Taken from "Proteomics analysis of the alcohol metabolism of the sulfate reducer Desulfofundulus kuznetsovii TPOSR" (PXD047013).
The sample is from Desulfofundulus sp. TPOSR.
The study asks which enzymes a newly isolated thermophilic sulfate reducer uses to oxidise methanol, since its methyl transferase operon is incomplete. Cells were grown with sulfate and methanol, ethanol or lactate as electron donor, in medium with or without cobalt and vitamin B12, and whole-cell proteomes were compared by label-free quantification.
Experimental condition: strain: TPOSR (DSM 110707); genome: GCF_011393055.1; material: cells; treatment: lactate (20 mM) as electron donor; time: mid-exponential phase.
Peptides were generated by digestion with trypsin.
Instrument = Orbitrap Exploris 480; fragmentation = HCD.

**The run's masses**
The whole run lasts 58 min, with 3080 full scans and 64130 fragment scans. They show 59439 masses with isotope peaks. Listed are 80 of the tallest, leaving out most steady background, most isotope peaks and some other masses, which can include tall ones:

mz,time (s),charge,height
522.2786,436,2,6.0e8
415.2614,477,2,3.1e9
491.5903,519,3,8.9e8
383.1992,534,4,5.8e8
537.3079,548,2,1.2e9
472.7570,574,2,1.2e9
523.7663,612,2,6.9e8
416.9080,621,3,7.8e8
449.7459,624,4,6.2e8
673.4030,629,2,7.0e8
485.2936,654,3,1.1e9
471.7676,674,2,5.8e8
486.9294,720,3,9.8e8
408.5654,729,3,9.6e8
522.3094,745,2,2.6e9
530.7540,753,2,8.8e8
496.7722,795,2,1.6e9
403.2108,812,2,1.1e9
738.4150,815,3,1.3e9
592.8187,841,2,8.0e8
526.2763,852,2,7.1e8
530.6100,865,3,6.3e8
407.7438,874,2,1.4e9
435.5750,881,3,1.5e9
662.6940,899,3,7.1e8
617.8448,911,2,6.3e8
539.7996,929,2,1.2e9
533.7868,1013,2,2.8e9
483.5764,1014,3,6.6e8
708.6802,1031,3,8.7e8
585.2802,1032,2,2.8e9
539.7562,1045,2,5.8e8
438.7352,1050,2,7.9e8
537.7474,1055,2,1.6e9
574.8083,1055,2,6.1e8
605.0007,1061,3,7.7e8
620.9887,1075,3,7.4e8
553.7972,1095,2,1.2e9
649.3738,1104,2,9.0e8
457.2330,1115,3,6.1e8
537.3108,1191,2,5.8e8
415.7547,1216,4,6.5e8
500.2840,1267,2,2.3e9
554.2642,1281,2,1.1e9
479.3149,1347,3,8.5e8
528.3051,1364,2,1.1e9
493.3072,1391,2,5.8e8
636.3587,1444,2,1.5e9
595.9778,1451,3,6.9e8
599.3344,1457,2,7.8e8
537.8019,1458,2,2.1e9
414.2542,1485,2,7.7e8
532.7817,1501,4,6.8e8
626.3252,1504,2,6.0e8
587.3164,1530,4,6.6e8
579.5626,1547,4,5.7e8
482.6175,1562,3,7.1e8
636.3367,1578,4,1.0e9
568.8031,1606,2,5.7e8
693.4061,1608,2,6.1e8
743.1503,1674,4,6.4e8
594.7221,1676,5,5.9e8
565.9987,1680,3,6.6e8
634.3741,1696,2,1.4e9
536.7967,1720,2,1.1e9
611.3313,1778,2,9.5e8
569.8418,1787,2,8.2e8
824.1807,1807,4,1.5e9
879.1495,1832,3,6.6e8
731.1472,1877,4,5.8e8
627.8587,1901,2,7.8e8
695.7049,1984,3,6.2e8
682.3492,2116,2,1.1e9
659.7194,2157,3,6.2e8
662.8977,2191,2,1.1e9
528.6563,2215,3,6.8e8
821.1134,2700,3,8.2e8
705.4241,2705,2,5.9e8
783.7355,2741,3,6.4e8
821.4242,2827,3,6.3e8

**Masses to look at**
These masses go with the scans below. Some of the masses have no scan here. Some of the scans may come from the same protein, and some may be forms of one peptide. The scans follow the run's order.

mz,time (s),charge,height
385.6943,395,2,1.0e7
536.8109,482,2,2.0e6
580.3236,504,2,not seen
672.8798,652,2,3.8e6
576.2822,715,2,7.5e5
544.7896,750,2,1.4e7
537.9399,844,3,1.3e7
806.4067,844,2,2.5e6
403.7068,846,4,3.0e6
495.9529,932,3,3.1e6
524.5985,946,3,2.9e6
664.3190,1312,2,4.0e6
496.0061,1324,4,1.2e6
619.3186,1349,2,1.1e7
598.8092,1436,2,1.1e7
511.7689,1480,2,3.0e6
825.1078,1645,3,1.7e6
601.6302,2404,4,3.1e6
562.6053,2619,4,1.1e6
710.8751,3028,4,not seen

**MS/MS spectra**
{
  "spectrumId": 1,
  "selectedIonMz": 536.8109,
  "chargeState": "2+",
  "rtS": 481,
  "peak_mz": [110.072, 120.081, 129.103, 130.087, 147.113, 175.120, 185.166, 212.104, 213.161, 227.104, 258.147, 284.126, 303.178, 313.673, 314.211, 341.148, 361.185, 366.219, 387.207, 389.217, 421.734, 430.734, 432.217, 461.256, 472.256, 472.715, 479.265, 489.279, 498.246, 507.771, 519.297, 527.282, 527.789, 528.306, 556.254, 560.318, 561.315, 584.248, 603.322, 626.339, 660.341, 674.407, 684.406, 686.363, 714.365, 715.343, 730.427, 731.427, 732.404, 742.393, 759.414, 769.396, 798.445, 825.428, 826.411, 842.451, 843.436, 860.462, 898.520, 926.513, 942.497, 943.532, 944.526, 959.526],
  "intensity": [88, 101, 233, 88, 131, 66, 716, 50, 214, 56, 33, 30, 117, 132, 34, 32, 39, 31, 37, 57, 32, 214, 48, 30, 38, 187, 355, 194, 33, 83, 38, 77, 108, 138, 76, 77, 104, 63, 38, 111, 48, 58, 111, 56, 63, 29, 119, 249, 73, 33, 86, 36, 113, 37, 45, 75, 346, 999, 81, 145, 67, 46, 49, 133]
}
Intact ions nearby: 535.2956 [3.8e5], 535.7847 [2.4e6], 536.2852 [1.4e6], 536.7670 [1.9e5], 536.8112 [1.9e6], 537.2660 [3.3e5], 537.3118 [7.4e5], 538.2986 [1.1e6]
ID: LVTVRDNQK (99%)
Fragment assignments: 860.462 [y7], 185.166 [a2], 843.436 [y7-NH3], 129.103 [y1-H2O], 430.734 [y7++], 213.161 [b2], 926.513 [b8], 528.306 [parent-NH3++], 959.526 [y8], 147.113 [y1], 798.445 [b7], 684.406 [b6], 130.087 [y1-NH3], 759.414 [y6], 898.520 [a8], 842.451 [y7-H2O], 942.497 [y8-NH3], 389.217 [y3], 660.341 [y5], 472.256 [TVRD internal], 314.211 [b3], 742.393 [y6-NH3], 258.147 [y2-NH3], 421.734 [y7-H2O++]

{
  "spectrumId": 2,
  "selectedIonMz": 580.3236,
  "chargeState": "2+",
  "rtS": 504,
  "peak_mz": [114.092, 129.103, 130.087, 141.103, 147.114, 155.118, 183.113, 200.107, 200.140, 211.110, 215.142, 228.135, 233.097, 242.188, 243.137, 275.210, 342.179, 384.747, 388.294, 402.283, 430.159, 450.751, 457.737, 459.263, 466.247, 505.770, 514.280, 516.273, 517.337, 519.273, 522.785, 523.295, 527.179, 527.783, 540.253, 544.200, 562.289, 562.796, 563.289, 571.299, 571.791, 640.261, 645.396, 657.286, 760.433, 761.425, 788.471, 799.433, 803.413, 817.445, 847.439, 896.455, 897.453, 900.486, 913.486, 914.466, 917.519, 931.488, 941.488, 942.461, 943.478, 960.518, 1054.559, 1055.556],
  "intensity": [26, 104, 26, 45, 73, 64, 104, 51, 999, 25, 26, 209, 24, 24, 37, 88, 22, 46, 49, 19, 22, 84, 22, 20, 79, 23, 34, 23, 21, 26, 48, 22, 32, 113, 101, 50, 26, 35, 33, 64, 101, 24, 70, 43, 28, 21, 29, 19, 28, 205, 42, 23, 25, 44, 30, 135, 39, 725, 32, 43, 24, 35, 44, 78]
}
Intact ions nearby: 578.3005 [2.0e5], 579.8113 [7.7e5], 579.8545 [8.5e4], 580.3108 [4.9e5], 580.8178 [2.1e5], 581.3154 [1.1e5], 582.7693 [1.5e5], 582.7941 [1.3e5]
ID: IEELDEKRK (90%)
Fragment assignments: 129.103 [y1-H2O], 450.751 [y7-NH3++], 147.114 [y1], 900.486 [y7-NH3], 917.519 [y7], 243.137 [b2], 788.471 [y6], 215.142 [a2], 130.087 [y1-NH3], 459.263 [y7++]

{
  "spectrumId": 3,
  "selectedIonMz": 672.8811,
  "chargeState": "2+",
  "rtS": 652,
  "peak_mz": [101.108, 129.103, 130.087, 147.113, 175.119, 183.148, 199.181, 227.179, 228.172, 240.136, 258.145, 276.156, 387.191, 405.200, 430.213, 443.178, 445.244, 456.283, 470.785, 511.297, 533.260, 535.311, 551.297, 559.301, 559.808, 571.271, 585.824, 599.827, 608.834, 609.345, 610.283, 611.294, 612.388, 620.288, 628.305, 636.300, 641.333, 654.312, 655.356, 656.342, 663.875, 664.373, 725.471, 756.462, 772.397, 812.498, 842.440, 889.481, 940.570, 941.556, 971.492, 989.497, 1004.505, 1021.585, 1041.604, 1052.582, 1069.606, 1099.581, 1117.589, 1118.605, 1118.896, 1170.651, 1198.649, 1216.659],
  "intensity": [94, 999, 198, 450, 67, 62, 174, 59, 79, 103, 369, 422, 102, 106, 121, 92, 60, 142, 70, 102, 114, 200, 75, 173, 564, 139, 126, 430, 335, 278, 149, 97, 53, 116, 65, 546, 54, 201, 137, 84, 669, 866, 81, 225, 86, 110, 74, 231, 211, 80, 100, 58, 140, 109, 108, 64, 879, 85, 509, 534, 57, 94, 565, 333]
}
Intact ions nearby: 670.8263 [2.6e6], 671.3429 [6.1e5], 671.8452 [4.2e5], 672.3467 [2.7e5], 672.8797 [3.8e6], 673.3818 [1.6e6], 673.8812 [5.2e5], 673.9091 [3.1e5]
ID: KVIDRISGAEEK (99%)
Fragment assignments: 129.103 [y1-H2O], 1069.606 [b10], 664.373 [parent-NH3++], 663.875 [parent-H2O++], 1198.649 [b11], 1117.589 [y10], 147.113 [y1], 599.827 [b11++], 276.156 [y2], 258.145 [y2-H2O], 608.834 [y11++], 1216.659 [y11], 889.481 [y8], 940.570 [b9], 535.311 [b10++], 130.087 [y1-NH3], 559.301 [y10++], 456.283 [b4], 1004.505 [y9], 620.288 [y6], 533.260 [y5], 812.498 [b7], 1041.604 [a10], 405.200 [y3], 387.191 [y3-H2O], 101.108 [a1], 1170.651 [a11], 1099.581 [y10-H2O], 725.471 [b6], 228.172 [b2], 470.785 [b9++], 1052.582 [b10-NH3], 445.244 [y8++], 612.388 [b5]

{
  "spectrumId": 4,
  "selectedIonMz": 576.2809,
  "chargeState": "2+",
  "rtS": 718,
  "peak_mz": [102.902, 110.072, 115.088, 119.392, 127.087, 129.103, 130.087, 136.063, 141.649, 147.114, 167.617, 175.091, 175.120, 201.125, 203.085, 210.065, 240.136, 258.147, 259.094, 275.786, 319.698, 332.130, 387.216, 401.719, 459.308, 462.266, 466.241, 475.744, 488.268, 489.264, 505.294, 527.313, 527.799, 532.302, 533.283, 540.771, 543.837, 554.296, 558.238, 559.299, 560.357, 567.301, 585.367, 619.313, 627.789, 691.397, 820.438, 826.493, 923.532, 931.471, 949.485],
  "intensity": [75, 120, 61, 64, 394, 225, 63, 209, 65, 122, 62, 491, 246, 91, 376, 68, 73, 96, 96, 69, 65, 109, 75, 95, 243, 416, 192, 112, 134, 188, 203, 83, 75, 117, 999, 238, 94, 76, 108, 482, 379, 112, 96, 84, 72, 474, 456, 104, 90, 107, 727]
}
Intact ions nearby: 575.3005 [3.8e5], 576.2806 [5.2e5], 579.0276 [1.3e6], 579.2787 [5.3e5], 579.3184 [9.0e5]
ID: AMEEMTGVKR (99%)
Fragment assignments: 949.485 [y8], 175.091 [a2], 691.397 [y6], 820.438 [y7], 560.357 [y5], 203.085 [b2], 175.120 [y1], 459.308 [y4], 540.771 [y9++], 466.241 [y8-H2O++], 332.130 [b3], 931.471 [y8-H2O], 259.094 [EE internal], 258.147 [TGV internal], 401.719 [y7-H2O++], 240.136 [TGV-H2O internal]

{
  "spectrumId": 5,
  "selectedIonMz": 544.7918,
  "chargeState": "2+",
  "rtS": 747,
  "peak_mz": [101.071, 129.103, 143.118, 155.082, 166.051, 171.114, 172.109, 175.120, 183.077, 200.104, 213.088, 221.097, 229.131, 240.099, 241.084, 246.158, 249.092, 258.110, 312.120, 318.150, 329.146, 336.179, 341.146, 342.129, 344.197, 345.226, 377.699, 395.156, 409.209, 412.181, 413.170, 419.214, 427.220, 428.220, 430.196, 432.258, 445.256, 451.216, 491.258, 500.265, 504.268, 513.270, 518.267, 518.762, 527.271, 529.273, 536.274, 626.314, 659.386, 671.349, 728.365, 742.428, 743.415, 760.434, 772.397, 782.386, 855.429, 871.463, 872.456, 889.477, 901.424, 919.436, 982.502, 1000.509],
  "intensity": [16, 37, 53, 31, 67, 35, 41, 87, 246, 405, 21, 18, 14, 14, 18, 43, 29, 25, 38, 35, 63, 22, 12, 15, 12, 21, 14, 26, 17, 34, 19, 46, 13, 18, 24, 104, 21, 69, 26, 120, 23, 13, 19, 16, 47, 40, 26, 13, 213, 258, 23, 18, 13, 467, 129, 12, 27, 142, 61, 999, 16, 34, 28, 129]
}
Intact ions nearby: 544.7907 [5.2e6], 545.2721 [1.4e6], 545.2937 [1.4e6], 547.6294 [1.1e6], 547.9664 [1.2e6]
ID: AQETINSVAR (99%)
Fragment assignments: 889.477 [y8], 760.434 [y7], 200.104 [b2], 183.077 [b2-NH3], 659.386 [y6], 871.463 [y8-H2O], 1000.509 [y9-NH3], 500.265 [y9-H2O++], 432.258 [y4], 175.120 [y1], 329.146 [b3], 872.456 [y8-NH3], 246.158 [y2], 172.109 [a2], 529.273 [y5-NH3], 312.120 [b3-NH3], 412.181 [b4-H2O], 536.274 [parent-NH3++], 258.110 [QE internal], 430.196 [b4], 345.226 [y3], 413.170 [b4-NH3], 742.428 [y7-H2O], 101.071 [imm. Q], 229.131 [y2-NH3], 240.099 [QE-H2O internal], 743.415 [y7-NH3]
Another precursor seems to contribute: GLM[+15.9949]TPEQAAR/2 at m/z 545.27, with 171.114 [b2], 318.150 [b3], 445.256 [y4], 671.349 [y6], 772.397 [y7], 919.436 [y8]

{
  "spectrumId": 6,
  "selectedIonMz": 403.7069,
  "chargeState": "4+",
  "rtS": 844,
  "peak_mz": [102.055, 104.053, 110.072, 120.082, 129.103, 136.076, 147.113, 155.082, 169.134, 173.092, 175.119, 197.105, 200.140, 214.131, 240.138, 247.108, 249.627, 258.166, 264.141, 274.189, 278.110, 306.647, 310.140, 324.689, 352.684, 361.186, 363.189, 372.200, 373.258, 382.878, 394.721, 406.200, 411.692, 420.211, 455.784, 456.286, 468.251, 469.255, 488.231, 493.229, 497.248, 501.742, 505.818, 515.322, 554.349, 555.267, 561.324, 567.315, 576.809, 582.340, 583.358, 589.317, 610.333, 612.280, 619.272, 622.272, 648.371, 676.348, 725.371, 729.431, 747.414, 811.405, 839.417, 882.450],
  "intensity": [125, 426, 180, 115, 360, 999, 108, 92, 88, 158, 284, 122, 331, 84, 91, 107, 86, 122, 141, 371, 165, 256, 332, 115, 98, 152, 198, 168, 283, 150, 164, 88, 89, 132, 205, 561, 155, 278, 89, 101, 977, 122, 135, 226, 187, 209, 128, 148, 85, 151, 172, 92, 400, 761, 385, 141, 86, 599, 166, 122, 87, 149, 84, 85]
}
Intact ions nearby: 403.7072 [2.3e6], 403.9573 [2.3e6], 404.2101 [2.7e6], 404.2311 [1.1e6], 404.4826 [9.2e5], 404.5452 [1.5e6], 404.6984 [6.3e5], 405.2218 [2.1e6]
ID: GK[+42.0106]PGEVYNIGGHGER (85%) or [+42.0106]-GKPGEVYNIGGHGER (5%)
Fragment assignments for the first candidate: 136.076 [imm. Y], 612.280 [y6], 200.140 [a2], 175.119 [y1], 306.647 [y6++], 555.267 [y5], 363.189 [y7++], 110.072 [imm. H], 725.371 [y7], 361.186 [y3], 420.211 [y8++], 102.055 [imm. E], 501.742 [y9++], 493.229 [y9-NH3++], 411.692 [y8-NH3++], 249.627 [y4++], 839.417 [y8]

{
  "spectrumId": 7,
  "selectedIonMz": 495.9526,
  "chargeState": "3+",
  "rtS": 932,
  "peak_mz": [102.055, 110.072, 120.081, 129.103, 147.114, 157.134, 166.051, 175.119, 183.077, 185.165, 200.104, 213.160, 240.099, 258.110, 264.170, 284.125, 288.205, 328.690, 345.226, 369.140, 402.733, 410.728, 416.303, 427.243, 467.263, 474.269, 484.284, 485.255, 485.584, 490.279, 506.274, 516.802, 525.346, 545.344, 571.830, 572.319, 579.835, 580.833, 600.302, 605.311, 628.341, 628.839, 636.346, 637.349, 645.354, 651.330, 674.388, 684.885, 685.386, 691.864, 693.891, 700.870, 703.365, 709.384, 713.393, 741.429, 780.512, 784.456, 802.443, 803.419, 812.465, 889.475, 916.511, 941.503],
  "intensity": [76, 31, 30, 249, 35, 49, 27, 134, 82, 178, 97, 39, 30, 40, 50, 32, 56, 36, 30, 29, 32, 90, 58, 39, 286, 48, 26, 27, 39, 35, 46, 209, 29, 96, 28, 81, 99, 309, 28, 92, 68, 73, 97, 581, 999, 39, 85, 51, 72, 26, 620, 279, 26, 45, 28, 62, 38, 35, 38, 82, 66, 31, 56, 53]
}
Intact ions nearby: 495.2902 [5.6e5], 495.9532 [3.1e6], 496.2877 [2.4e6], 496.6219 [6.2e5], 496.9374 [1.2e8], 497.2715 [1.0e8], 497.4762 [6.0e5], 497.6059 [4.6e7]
ID: VIDRISGAEEKLR (99%)
Fragment assignments: 693.891 [y12++], 637.349 [y11++], 467.263 [b4-NH3], 185.165 [a2], 175.119 [y1], 579.835 [y10++], 545.344 [y4], 674.388 [y5], 102.055 [imm. E], 628.839 [y11-NH3++], 685.386 [y12-H2O++ isotope], 628.341 [y11-H2O++], 812.465 [b8], 741.429 [b7], 416.303 [y3], 288.205 [y2], 941.503 [b9], 684.885 [y12-H2O++], 264.170 [y4-H2O++], 258.110 [GAE internal], 213.160 [b2], 802.443 [y7], 328.690 [y5-H2O++], 490.279 [parent-NH3+++], 889.475 [y8], 240.099 [GAE-H2O internal], 484.284 [b4]

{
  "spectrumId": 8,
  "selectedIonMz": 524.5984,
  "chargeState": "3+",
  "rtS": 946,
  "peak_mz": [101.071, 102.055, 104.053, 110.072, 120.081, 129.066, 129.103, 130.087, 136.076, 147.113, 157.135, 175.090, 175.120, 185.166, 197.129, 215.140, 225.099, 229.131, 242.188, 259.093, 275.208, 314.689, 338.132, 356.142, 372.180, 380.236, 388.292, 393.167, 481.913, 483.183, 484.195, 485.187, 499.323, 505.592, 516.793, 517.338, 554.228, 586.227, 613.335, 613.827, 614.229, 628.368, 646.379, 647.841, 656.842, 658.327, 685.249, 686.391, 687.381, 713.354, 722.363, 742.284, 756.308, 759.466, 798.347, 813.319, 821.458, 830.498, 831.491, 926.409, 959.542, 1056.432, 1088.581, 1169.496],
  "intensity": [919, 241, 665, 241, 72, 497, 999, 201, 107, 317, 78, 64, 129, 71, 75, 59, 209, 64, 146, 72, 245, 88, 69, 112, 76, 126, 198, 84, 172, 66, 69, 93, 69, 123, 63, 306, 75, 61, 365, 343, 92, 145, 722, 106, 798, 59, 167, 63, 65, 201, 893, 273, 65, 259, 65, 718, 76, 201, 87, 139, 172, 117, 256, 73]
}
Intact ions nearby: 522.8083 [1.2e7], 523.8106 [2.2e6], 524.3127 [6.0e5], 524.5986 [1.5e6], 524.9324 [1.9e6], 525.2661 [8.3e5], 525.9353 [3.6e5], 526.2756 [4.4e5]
ID: GAMSHEEALEELKK (99%)
Fragment assignments: 129.103 [y1-H2O], 101.071 [a2], 722.363 [y12++], 656.842 [y11++], 646.379 [y5], 813.319 [b8], 104.053 [imm. M], 129.066 [b2], 147.113 [y1], 517.338 [y4], 742.284 [b7], 759.466 [y6], 1088.581 [y9], 275.208 [y2], 110.072 [imm. H], 102.055 [imm. E], 225.099 [SH internal], 830.498 [y7], 713.354 [y12-H2O++], 130.087 [y1-NH3], 388.292 [y3], 481.913 [y12+++], 959.542 [y8], 242.188 [LK internal], 628.368 [y5-H2O], 926.409 [b9], 380.236 [y6++], 505.592 [y13+++], 356.142 [MSH internal], 647.841 [y11-H2O++], 314.689 [y5-H2O++], 372.180 [LEE internal], 259.093 [EE internal], 338.132 [MSH-H2O internal], 499.323 [y4-H2O], 484.195 [b5], 483.183 [SHEE internal]

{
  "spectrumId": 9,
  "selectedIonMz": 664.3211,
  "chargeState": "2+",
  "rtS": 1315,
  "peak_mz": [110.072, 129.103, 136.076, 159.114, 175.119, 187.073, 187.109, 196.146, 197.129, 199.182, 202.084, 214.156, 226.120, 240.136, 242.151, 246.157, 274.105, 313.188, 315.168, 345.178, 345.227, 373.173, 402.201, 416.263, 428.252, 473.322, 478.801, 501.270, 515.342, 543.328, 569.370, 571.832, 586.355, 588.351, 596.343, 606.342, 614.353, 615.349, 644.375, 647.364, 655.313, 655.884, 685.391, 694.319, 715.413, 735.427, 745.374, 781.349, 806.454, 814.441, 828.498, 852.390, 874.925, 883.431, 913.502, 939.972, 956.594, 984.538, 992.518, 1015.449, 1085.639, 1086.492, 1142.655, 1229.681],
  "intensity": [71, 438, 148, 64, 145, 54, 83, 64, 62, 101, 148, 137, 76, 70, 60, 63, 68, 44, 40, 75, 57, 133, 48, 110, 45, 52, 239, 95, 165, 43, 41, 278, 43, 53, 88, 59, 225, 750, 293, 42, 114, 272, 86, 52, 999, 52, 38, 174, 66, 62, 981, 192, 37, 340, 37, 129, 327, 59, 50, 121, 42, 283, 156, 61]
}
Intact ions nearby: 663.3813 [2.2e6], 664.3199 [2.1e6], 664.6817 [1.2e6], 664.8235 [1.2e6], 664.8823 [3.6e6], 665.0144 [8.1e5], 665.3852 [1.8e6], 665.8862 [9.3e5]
ID: QIAYASGEEFGR (99%)
Fragment assignments: 1086.492 [y10], 852.390 [y8], 781.349 [y7], 136.076 [imm. Y], 175.119 [y1], 214.156 [a2], 1015.449 [y9], 655.313 [parent-H2O++], 242.151 [b2], 694.319 [y6], 313.188 [b3]
Another precursor seems to contribute: LLGSTRDDAAGEAFDKVAR/3 at m/z 664.68, with 246.157 [y2], 345.227 [y3], 473.322 [y4], 588.351 [y5], 806.454 [y7], 992.518 [y9]

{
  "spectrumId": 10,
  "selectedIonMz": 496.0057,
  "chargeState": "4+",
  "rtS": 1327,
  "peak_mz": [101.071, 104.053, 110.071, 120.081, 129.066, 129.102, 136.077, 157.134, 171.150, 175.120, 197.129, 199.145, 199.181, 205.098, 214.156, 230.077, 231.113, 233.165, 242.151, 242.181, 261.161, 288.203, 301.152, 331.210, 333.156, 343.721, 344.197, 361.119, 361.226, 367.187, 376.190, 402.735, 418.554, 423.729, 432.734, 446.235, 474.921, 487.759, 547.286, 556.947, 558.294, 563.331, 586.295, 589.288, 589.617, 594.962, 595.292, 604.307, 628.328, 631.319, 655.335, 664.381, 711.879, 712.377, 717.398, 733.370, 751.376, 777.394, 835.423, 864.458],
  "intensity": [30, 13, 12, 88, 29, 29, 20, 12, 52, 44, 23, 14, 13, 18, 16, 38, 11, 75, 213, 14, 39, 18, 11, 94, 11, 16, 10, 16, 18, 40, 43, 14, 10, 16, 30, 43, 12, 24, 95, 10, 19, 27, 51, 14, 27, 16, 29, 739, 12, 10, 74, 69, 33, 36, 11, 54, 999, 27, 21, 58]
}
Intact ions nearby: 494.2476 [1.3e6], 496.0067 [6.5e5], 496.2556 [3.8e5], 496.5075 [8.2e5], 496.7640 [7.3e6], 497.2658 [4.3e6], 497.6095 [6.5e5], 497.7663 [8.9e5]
ID: VVNDMLGHEQGDELLRR (90%)
Fragment assignments: 655.335 [y11++], 171.150 [a2], 175.120 [y1], 712.377 [y12++ isotope], 711.879 [y12++], 101.071 [imm. Q], 595.292 [y15+++ isotope], 777.394 [y13++], 558.294 [y9++], 594.962 [y15+++], 343.721 [y5++], 199.145 [b2], 104.053 [imm. M], 474.921 [y12+++], 110.071 [imm. H], 556.947 [y14+++]

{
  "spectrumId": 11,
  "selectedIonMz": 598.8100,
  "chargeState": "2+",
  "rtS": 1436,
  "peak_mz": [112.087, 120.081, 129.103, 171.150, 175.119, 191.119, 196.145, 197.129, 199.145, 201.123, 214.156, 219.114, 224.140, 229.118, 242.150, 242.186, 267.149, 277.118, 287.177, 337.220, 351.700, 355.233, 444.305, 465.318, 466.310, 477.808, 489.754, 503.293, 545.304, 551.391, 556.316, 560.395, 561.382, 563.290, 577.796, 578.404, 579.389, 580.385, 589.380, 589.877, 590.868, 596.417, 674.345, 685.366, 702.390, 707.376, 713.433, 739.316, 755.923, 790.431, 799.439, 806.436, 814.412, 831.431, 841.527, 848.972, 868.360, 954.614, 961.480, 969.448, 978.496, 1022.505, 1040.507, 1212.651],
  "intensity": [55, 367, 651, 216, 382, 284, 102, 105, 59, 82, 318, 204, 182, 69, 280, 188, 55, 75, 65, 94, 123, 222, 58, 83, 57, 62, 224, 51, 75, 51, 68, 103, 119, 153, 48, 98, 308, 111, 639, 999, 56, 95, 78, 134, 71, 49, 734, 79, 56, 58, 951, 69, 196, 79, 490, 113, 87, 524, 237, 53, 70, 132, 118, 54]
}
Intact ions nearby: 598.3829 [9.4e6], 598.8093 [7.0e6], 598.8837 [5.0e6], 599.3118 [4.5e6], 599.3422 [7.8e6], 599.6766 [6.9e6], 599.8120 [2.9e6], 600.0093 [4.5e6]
ID: AFFEEELRR (99%)
Fragment assignments: 175.119 [y1], 120.081 [imm. F], 191.119 [a2], 961.480 [y7-NH3], 489.754 [y7++], 219.114 [b2], 814.412 [y6-NH3], 563.290 [y8++], 685.366 [y5-NH3], 1022.505 [b8], 351.700 [y5++], 831.431 [y6], 702.390 [y5], 978.496 [y7], 556.316 [y4-NH3], 287.177 [y4++], 444.305 [y3], 112.087 [imm. R-NH3]
Another precursor seems to contribute: QLLKLPGGTIR/2 at m/z 598.38, with 242.150 [b2], 355.233 [b3], 503.293 [y5], 596.417 [b5], 713.433 [y7], 841.527 [y8], 954.614 [y9]

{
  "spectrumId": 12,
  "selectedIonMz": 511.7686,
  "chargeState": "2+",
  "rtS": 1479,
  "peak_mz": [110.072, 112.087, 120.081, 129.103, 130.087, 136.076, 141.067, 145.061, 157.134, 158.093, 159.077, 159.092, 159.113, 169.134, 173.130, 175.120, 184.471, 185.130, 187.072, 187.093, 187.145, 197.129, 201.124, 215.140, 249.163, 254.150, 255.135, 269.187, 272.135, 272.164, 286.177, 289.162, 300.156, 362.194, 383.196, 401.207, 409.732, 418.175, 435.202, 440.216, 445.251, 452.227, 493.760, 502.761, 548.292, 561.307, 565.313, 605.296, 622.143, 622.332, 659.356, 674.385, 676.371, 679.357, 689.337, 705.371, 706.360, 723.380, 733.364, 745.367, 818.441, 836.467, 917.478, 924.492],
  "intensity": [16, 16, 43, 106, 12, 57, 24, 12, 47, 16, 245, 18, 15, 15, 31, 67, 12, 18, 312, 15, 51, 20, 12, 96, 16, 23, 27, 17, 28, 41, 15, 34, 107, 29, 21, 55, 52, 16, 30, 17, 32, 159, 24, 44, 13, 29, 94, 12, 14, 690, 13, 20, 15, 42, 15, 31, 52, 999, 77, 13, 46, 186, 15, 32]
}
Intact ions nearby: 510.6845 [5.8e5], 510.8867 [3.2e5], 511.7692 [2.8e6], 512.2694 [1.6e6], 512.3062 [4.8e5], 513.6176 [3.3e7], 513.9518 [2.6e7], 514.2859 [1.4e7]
ID: DALTGLYNR (99%)
Fragment assignments: 723.380 [y6], 622.332 [y5], 187.072 [b2], 159.077 [a2], 836.467 [y7], 452.227 [y3], 300.156 [b3], 215.140 [LT internal], 565.313 [y4], 175.120 [y1], 136.076 [imm. Y], 401.207 [b4], 706.360 [y6-NH3], 409.732 [y7-H2O++], 187.145 [LT-CO internal], 157.134 [AL-CO internal], 502.761 [parent-H2O++], 272.164 [a3], 289.162 [y2], 445.251 [y8-H2O++], 705.371 [y6-H2O], 435.202 [y3-NH3], 362.194 [y6++], 272.135 [y2-NH3], 383.196 [b4-H2O], 197.129 [LT-H2O internal], 185.130 [AL internal], 440.216 [b5-H2O], 112.087 [imm. R-NH3], 158.093 [y1-NH3], 286.177 [ALT internal]

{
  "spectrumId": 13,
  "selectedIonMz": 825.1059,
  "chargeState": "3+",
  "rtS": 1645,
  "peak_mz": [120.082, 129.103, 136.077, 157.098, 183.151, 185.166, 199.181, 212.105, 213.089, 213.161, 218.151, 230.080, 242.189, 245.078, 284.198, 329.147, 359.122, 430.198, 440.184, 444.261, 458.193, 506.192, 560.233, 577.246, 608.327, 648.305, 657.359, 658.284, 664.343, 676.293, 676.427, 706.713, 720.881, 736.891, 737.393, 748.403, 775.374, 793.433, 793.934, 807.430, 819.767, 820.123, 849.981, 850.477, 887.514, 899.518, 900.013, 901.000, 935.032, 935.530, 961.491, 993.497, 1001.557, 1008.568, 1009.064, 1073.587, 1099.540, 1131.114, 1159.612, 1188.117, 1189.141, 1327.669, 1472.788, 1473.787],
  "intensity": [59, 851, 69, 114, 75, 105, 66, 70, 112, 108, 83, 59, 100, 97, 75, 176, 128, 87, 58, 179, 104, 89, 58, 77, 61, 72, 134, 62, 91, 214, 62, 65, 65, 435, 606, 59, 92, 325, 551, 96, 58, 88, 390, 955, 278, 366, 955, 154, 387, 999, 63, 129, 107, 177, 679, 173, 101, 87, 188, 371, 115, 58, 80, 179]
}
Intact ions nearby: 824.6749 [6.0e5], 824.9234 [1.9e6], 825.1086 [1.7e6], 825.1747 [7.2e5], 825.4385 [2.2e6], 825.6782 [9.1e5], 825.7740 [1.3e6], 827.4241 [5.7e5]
ID: VGGDEFAVILPQTDRKTAEEVAK (90%)
Fragment assignments: 129.103 [a2], 737.393 [y13++ isotope], 793.934 [y14++ isotope], 736.891 [y13++], 849.981 [y15++], 935.032 [y17++], 899.518 [y16++], 793.433 [y14++], 676.293 [b7], 1008.568 [y18++], 329.147 [b4], 359.122 [GGDE internal], 157.098 [b2], 1001.557 [b10], 458.193 [b5], 775.374 [b8], 430.198 [a5], 218.151 [y2], 1472.788 [y13], 284.198 [AVI internal], 648.305 [a7], 658.284 [b7-H2O], 120.082 [imm. F], 230.080 [GGD internal], 440.184 [b5-H2O]

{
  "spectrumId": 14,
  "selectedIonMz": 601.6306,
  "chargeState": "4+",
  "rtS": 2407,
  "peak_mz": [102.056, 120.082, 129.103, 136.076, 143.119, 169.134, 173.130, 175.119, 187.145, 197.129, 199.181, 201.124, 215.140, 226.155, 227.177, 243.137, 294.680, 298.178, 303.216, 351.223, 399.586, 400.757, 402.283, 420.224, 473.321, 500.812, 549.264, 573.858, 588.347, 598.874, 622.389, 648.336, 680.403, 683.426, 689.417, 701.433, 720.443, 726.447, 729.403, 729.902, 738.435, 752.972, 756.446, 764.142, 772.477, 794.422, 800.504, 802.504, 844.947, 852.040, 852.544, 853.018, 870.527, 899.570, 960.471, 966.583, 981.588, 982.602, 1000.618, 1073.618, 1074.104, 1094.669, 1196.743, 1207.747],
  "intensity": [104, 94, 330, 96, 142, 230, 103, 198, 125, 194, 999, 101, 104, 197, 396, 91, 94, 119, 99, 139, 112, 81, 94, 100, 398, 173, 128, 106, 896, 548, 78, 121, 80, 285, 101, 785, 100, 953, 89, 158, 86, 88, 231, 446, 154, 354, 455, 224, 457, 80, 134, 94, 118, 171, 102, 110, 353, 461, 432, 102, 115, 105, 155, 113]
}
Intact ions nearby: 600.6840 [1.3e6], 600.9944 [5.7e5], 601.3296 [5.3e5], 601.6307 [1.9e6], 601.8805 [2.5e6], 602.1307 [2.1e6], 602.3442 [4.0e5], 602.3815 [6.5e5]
ID: LLEFLRPLPKPVTVVLDAVKR (99%)
Fragment assignments: 199.181 [a2], 726.447 [y19+++], 588.347 [y5], 701.433 [y6], 598.874 [y11++], 982.602 [b8], 800.504 [y7], 764.142 [y20+++], 1000.618 [y9], 473.321 [y4], 227.177 [b2], 683.426 [y18+++], 169.134 [PV-CO internal], 802.504 [b14++], 175.119 [y1], 226.155 [PK internal], 197.129 [PV internal], 500.812 [y9++], 899.570 [y8], 1196.743 [y11], 772.477 [b6], 351.223 [y6++], 852.544 [b15++ isotope], 298.178 [PVT internal], 1207.747 [b10], 399.586 [y11+++], 215.140 [LE-CO internal], 102.056 [imm. E], 173.130 [VT-CO internal], 201.124 [VT internal], 303.216 [y2], 402.283 [y3], 120.082 [imm. F], 294.680 [y5++], 243.137 [LE internal], 752.972 [b13++], 400.757 [y7++], 852.040 [b15++]

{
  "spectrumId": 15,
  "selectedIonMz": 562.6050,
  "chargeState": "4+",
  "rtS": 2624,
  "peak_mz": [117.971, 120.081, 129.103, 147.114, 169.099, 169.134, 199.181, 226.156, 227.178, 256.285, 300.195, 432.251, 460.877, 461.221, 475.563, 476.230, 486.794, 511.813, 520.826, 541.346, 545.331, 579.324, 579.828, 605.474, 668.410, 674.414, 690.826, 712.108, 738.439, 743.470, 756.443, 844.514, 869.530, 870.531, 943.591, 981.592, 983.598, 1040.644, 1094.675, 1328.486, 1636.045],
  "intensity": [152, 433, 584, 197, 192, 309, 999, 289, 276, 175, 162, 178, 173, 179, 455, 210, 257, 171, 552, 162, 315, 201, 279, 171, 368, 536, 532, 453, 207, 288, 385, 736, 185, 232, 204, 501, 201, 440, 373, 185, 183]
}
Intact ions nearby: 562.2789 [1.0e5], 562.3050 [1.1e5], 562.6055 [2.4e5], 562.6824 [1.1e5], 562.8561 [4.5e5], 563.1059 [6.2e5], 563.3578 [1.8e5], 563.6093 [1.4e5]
Relative to scan 14, the neutral mass is about 156.10 Da lighter. The peaks in common include that scan's b2. Moved by the same mass: that scan's y2 to 147.114 (y1 here), y5 to 432.251 (y4 here), y6 to 545.331 (y5 here), y8 to 743.470 (y7 here), y9 to 844.514 (y8 here).
ID: LLEFLRPLPKPVTVVLDAVK (99%)
Fragment assignments: 199.181 [a2], 844.514 [y8], 129.103 [y1-H2O], 520.826 [y10++], 674.414 [y18+++], 712.108 [y19+++], 1040.644 [y10], 120.081 [imm. F], 545.331 [y5], 226.156 [PK internal], 743.470 [y7], 227.178 [b2], 943.591 [y9], 147.114 [y1], 869.530 [b7], 432.251 [y4], 511.813 [y10-H2O++], 300.195 [y3-NH3]

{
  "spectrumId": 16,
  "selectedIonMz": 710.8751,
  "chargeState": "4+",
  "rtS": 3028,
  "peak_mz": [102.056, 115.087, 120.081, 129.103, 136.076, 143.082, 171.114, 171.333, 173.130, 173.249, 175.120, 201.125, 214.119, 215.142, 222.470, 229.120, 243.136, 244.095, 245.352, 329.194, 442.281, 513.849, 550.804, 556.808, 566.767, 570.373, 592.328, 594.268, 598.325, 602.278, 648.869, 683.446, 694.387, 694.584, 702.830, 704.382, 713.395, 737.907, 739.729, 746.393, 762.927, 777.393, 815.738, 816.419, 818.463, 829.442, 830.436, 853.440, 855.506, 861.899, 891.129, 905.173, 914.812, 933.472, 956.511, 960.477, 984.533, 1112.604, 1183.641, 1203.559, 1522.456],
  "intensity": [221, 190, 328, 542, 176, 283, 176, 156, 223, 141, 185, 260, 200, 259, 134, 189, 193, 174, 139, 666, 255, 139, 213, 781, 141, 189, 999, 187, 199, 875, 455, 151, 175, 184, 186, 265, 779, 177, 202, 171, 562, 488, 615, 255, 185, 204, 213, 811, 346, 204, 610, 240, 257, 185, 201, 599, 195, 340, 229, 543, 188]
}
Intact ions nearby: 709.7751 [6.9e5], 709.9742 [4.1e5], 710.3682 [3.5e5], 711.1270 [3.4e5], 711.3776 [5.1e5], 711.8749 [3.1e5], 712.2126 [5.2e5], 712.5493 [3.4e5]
ID: AAAAFRDAWNELVEIAGAEGDIKLPGR (99%)
Fragment assignments: 592.328 [y12++], 602.278 [b11++], 556.808 [y11++], 713.395 [y14++], 329.194 [y3], 960.477 [b9], 762.927 [y15++], 1203.559 [b11], 648.869 [y13++], 855.506 [y8], 1112.604 [y11], 120.081 [imm. F], 143.082 [b2], 704.382 [y14-H2O++], 201.125 [VE-CO internal], 442.281 [y4], 1183.641 [y12], 102.056 [imm. E], 214.119 [b3], 984.533 [y9], 243.136 [EL internal], 115.087 [a2], 229.120 [VE internal], 570.373 [y5], 175.120 [y1], 244.095 [NE internal], 683.446 [y6]

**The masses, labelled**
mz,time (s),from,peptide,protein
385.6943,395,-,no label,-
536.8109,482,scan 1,LVTVRDNQK,Nuclease SbcCD subunit C (A0A6N7IQG0)
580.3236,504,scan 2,IEELDEKRK,Nuclease SbcCD subunit C (A0A6N7IQG0)
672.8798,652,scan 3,KVIDRISGAEEK,Nuclease SbcCD subunit C (A0A6N7IQG0)
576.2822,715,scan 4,AMEEMTGVKR,PAS domain S-box-containing protein/diguanylate cyclase (GGDEF) domain-containing protein (A0A1M6MBR5)
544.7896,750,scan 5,AQETINSVAR,Nuclease SbcCD subunit C (A0A6N7IQG0)
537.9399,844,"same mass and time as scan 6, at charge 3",GK[+42.0106]PGEVYNIGGHGER (site uncertain),"dTDP-glucose 4,6-dehydratase (A0A1M6EVK8)"
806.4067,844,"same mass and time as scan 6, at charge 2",GK[+42.0106]PGEVYNIGGHGER (site uncertain),"dTDP-glucose 4,6-dehydratase (A0A1M6EVK8)"
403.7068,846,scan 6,GK[+42.0106]PGEVYNIGGHGER (site uncertain),"dTDP-glucose 4,6-dehydratase (A0A1M6EVK8)"
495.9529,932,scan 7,VIDRISGAEEKLR,Nuclease SbcCD subunit C (A0A6N7IQG0)
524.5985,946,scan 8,GAMSHEEALEELKK,PAS domain S-box-containing protein/diguanylate cyclase (GGDEF) domain-containing protein (A0A1M6MBR5)
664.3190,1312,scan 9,QIAYASGEEFGR,Nuclease SbcCD subunit C (A0A6N7IQG0)
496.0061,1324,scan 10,VVNDMLGHEQGDELLRR,PAS domain S-box-containing protein/diguanylate cyclase (GGDEF) domain-containing protein (A0A1M6MBR5)
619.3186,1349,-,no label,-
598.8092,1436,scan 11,AFFEEELRR,PAS domain S-box-containing protein/diguanylate cyclase (GGDEF) domain-containing protein (A0A1M6MBR5)
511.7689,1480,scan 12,DALTGLYNR,PAS domain S-box-containing protein/diguanylate cyclase (GGDEF) domain-containing protein (A0A1M6MBR5)
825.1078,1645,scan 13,VGGDEFAVILPQTDRKTAEEVAK,PAS domain S-box-containing protein/diguanylate cyclase (GGDEF) domain-containing protein (A0A1M6MBR5)
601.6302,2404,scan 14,LLEFLRPLPKPVTVVLDAVKR,Nuclease SbcCD subunit C (A0A6N7IQG0)
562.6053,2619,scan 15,LLEFLRPLPKPVTVVLDAVK,Nuclease SbcCD subunit C (A0A6N7IQG0)
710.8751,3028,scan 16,AAAAFRDAWNELVEIAGAEGDIKLPGR,Nuclease SbcCD subunit C (A0A6N7IQG0)

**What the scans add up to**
- Scans 1, 2, 3, 5, 7, 9, 14, 15 and 16: 9 peptides of Nuclease SbcCD subunit C (GFC01_08195, A0A6N7IQG0, Desulfofundulus thermobenzoicus). These scans cover residues 111-119, 165-185, 220-246, 308-321, 524-532, 544-553 and 680-691 of its 765 residues.
- Scans 4, 8, 10, 11, 12 and 13: 6 peptides of PAS domain S-box-containing protein/diguanylate cyclase (GGDEF) domain-containing protein (SAMN02745219_03390, A0A1M6MBR5, Desulfofundulus thermosubterraneus). These scans cover residues 77-86, 192-209, 230-246, 264-286 and 488-501 of its 531 residues.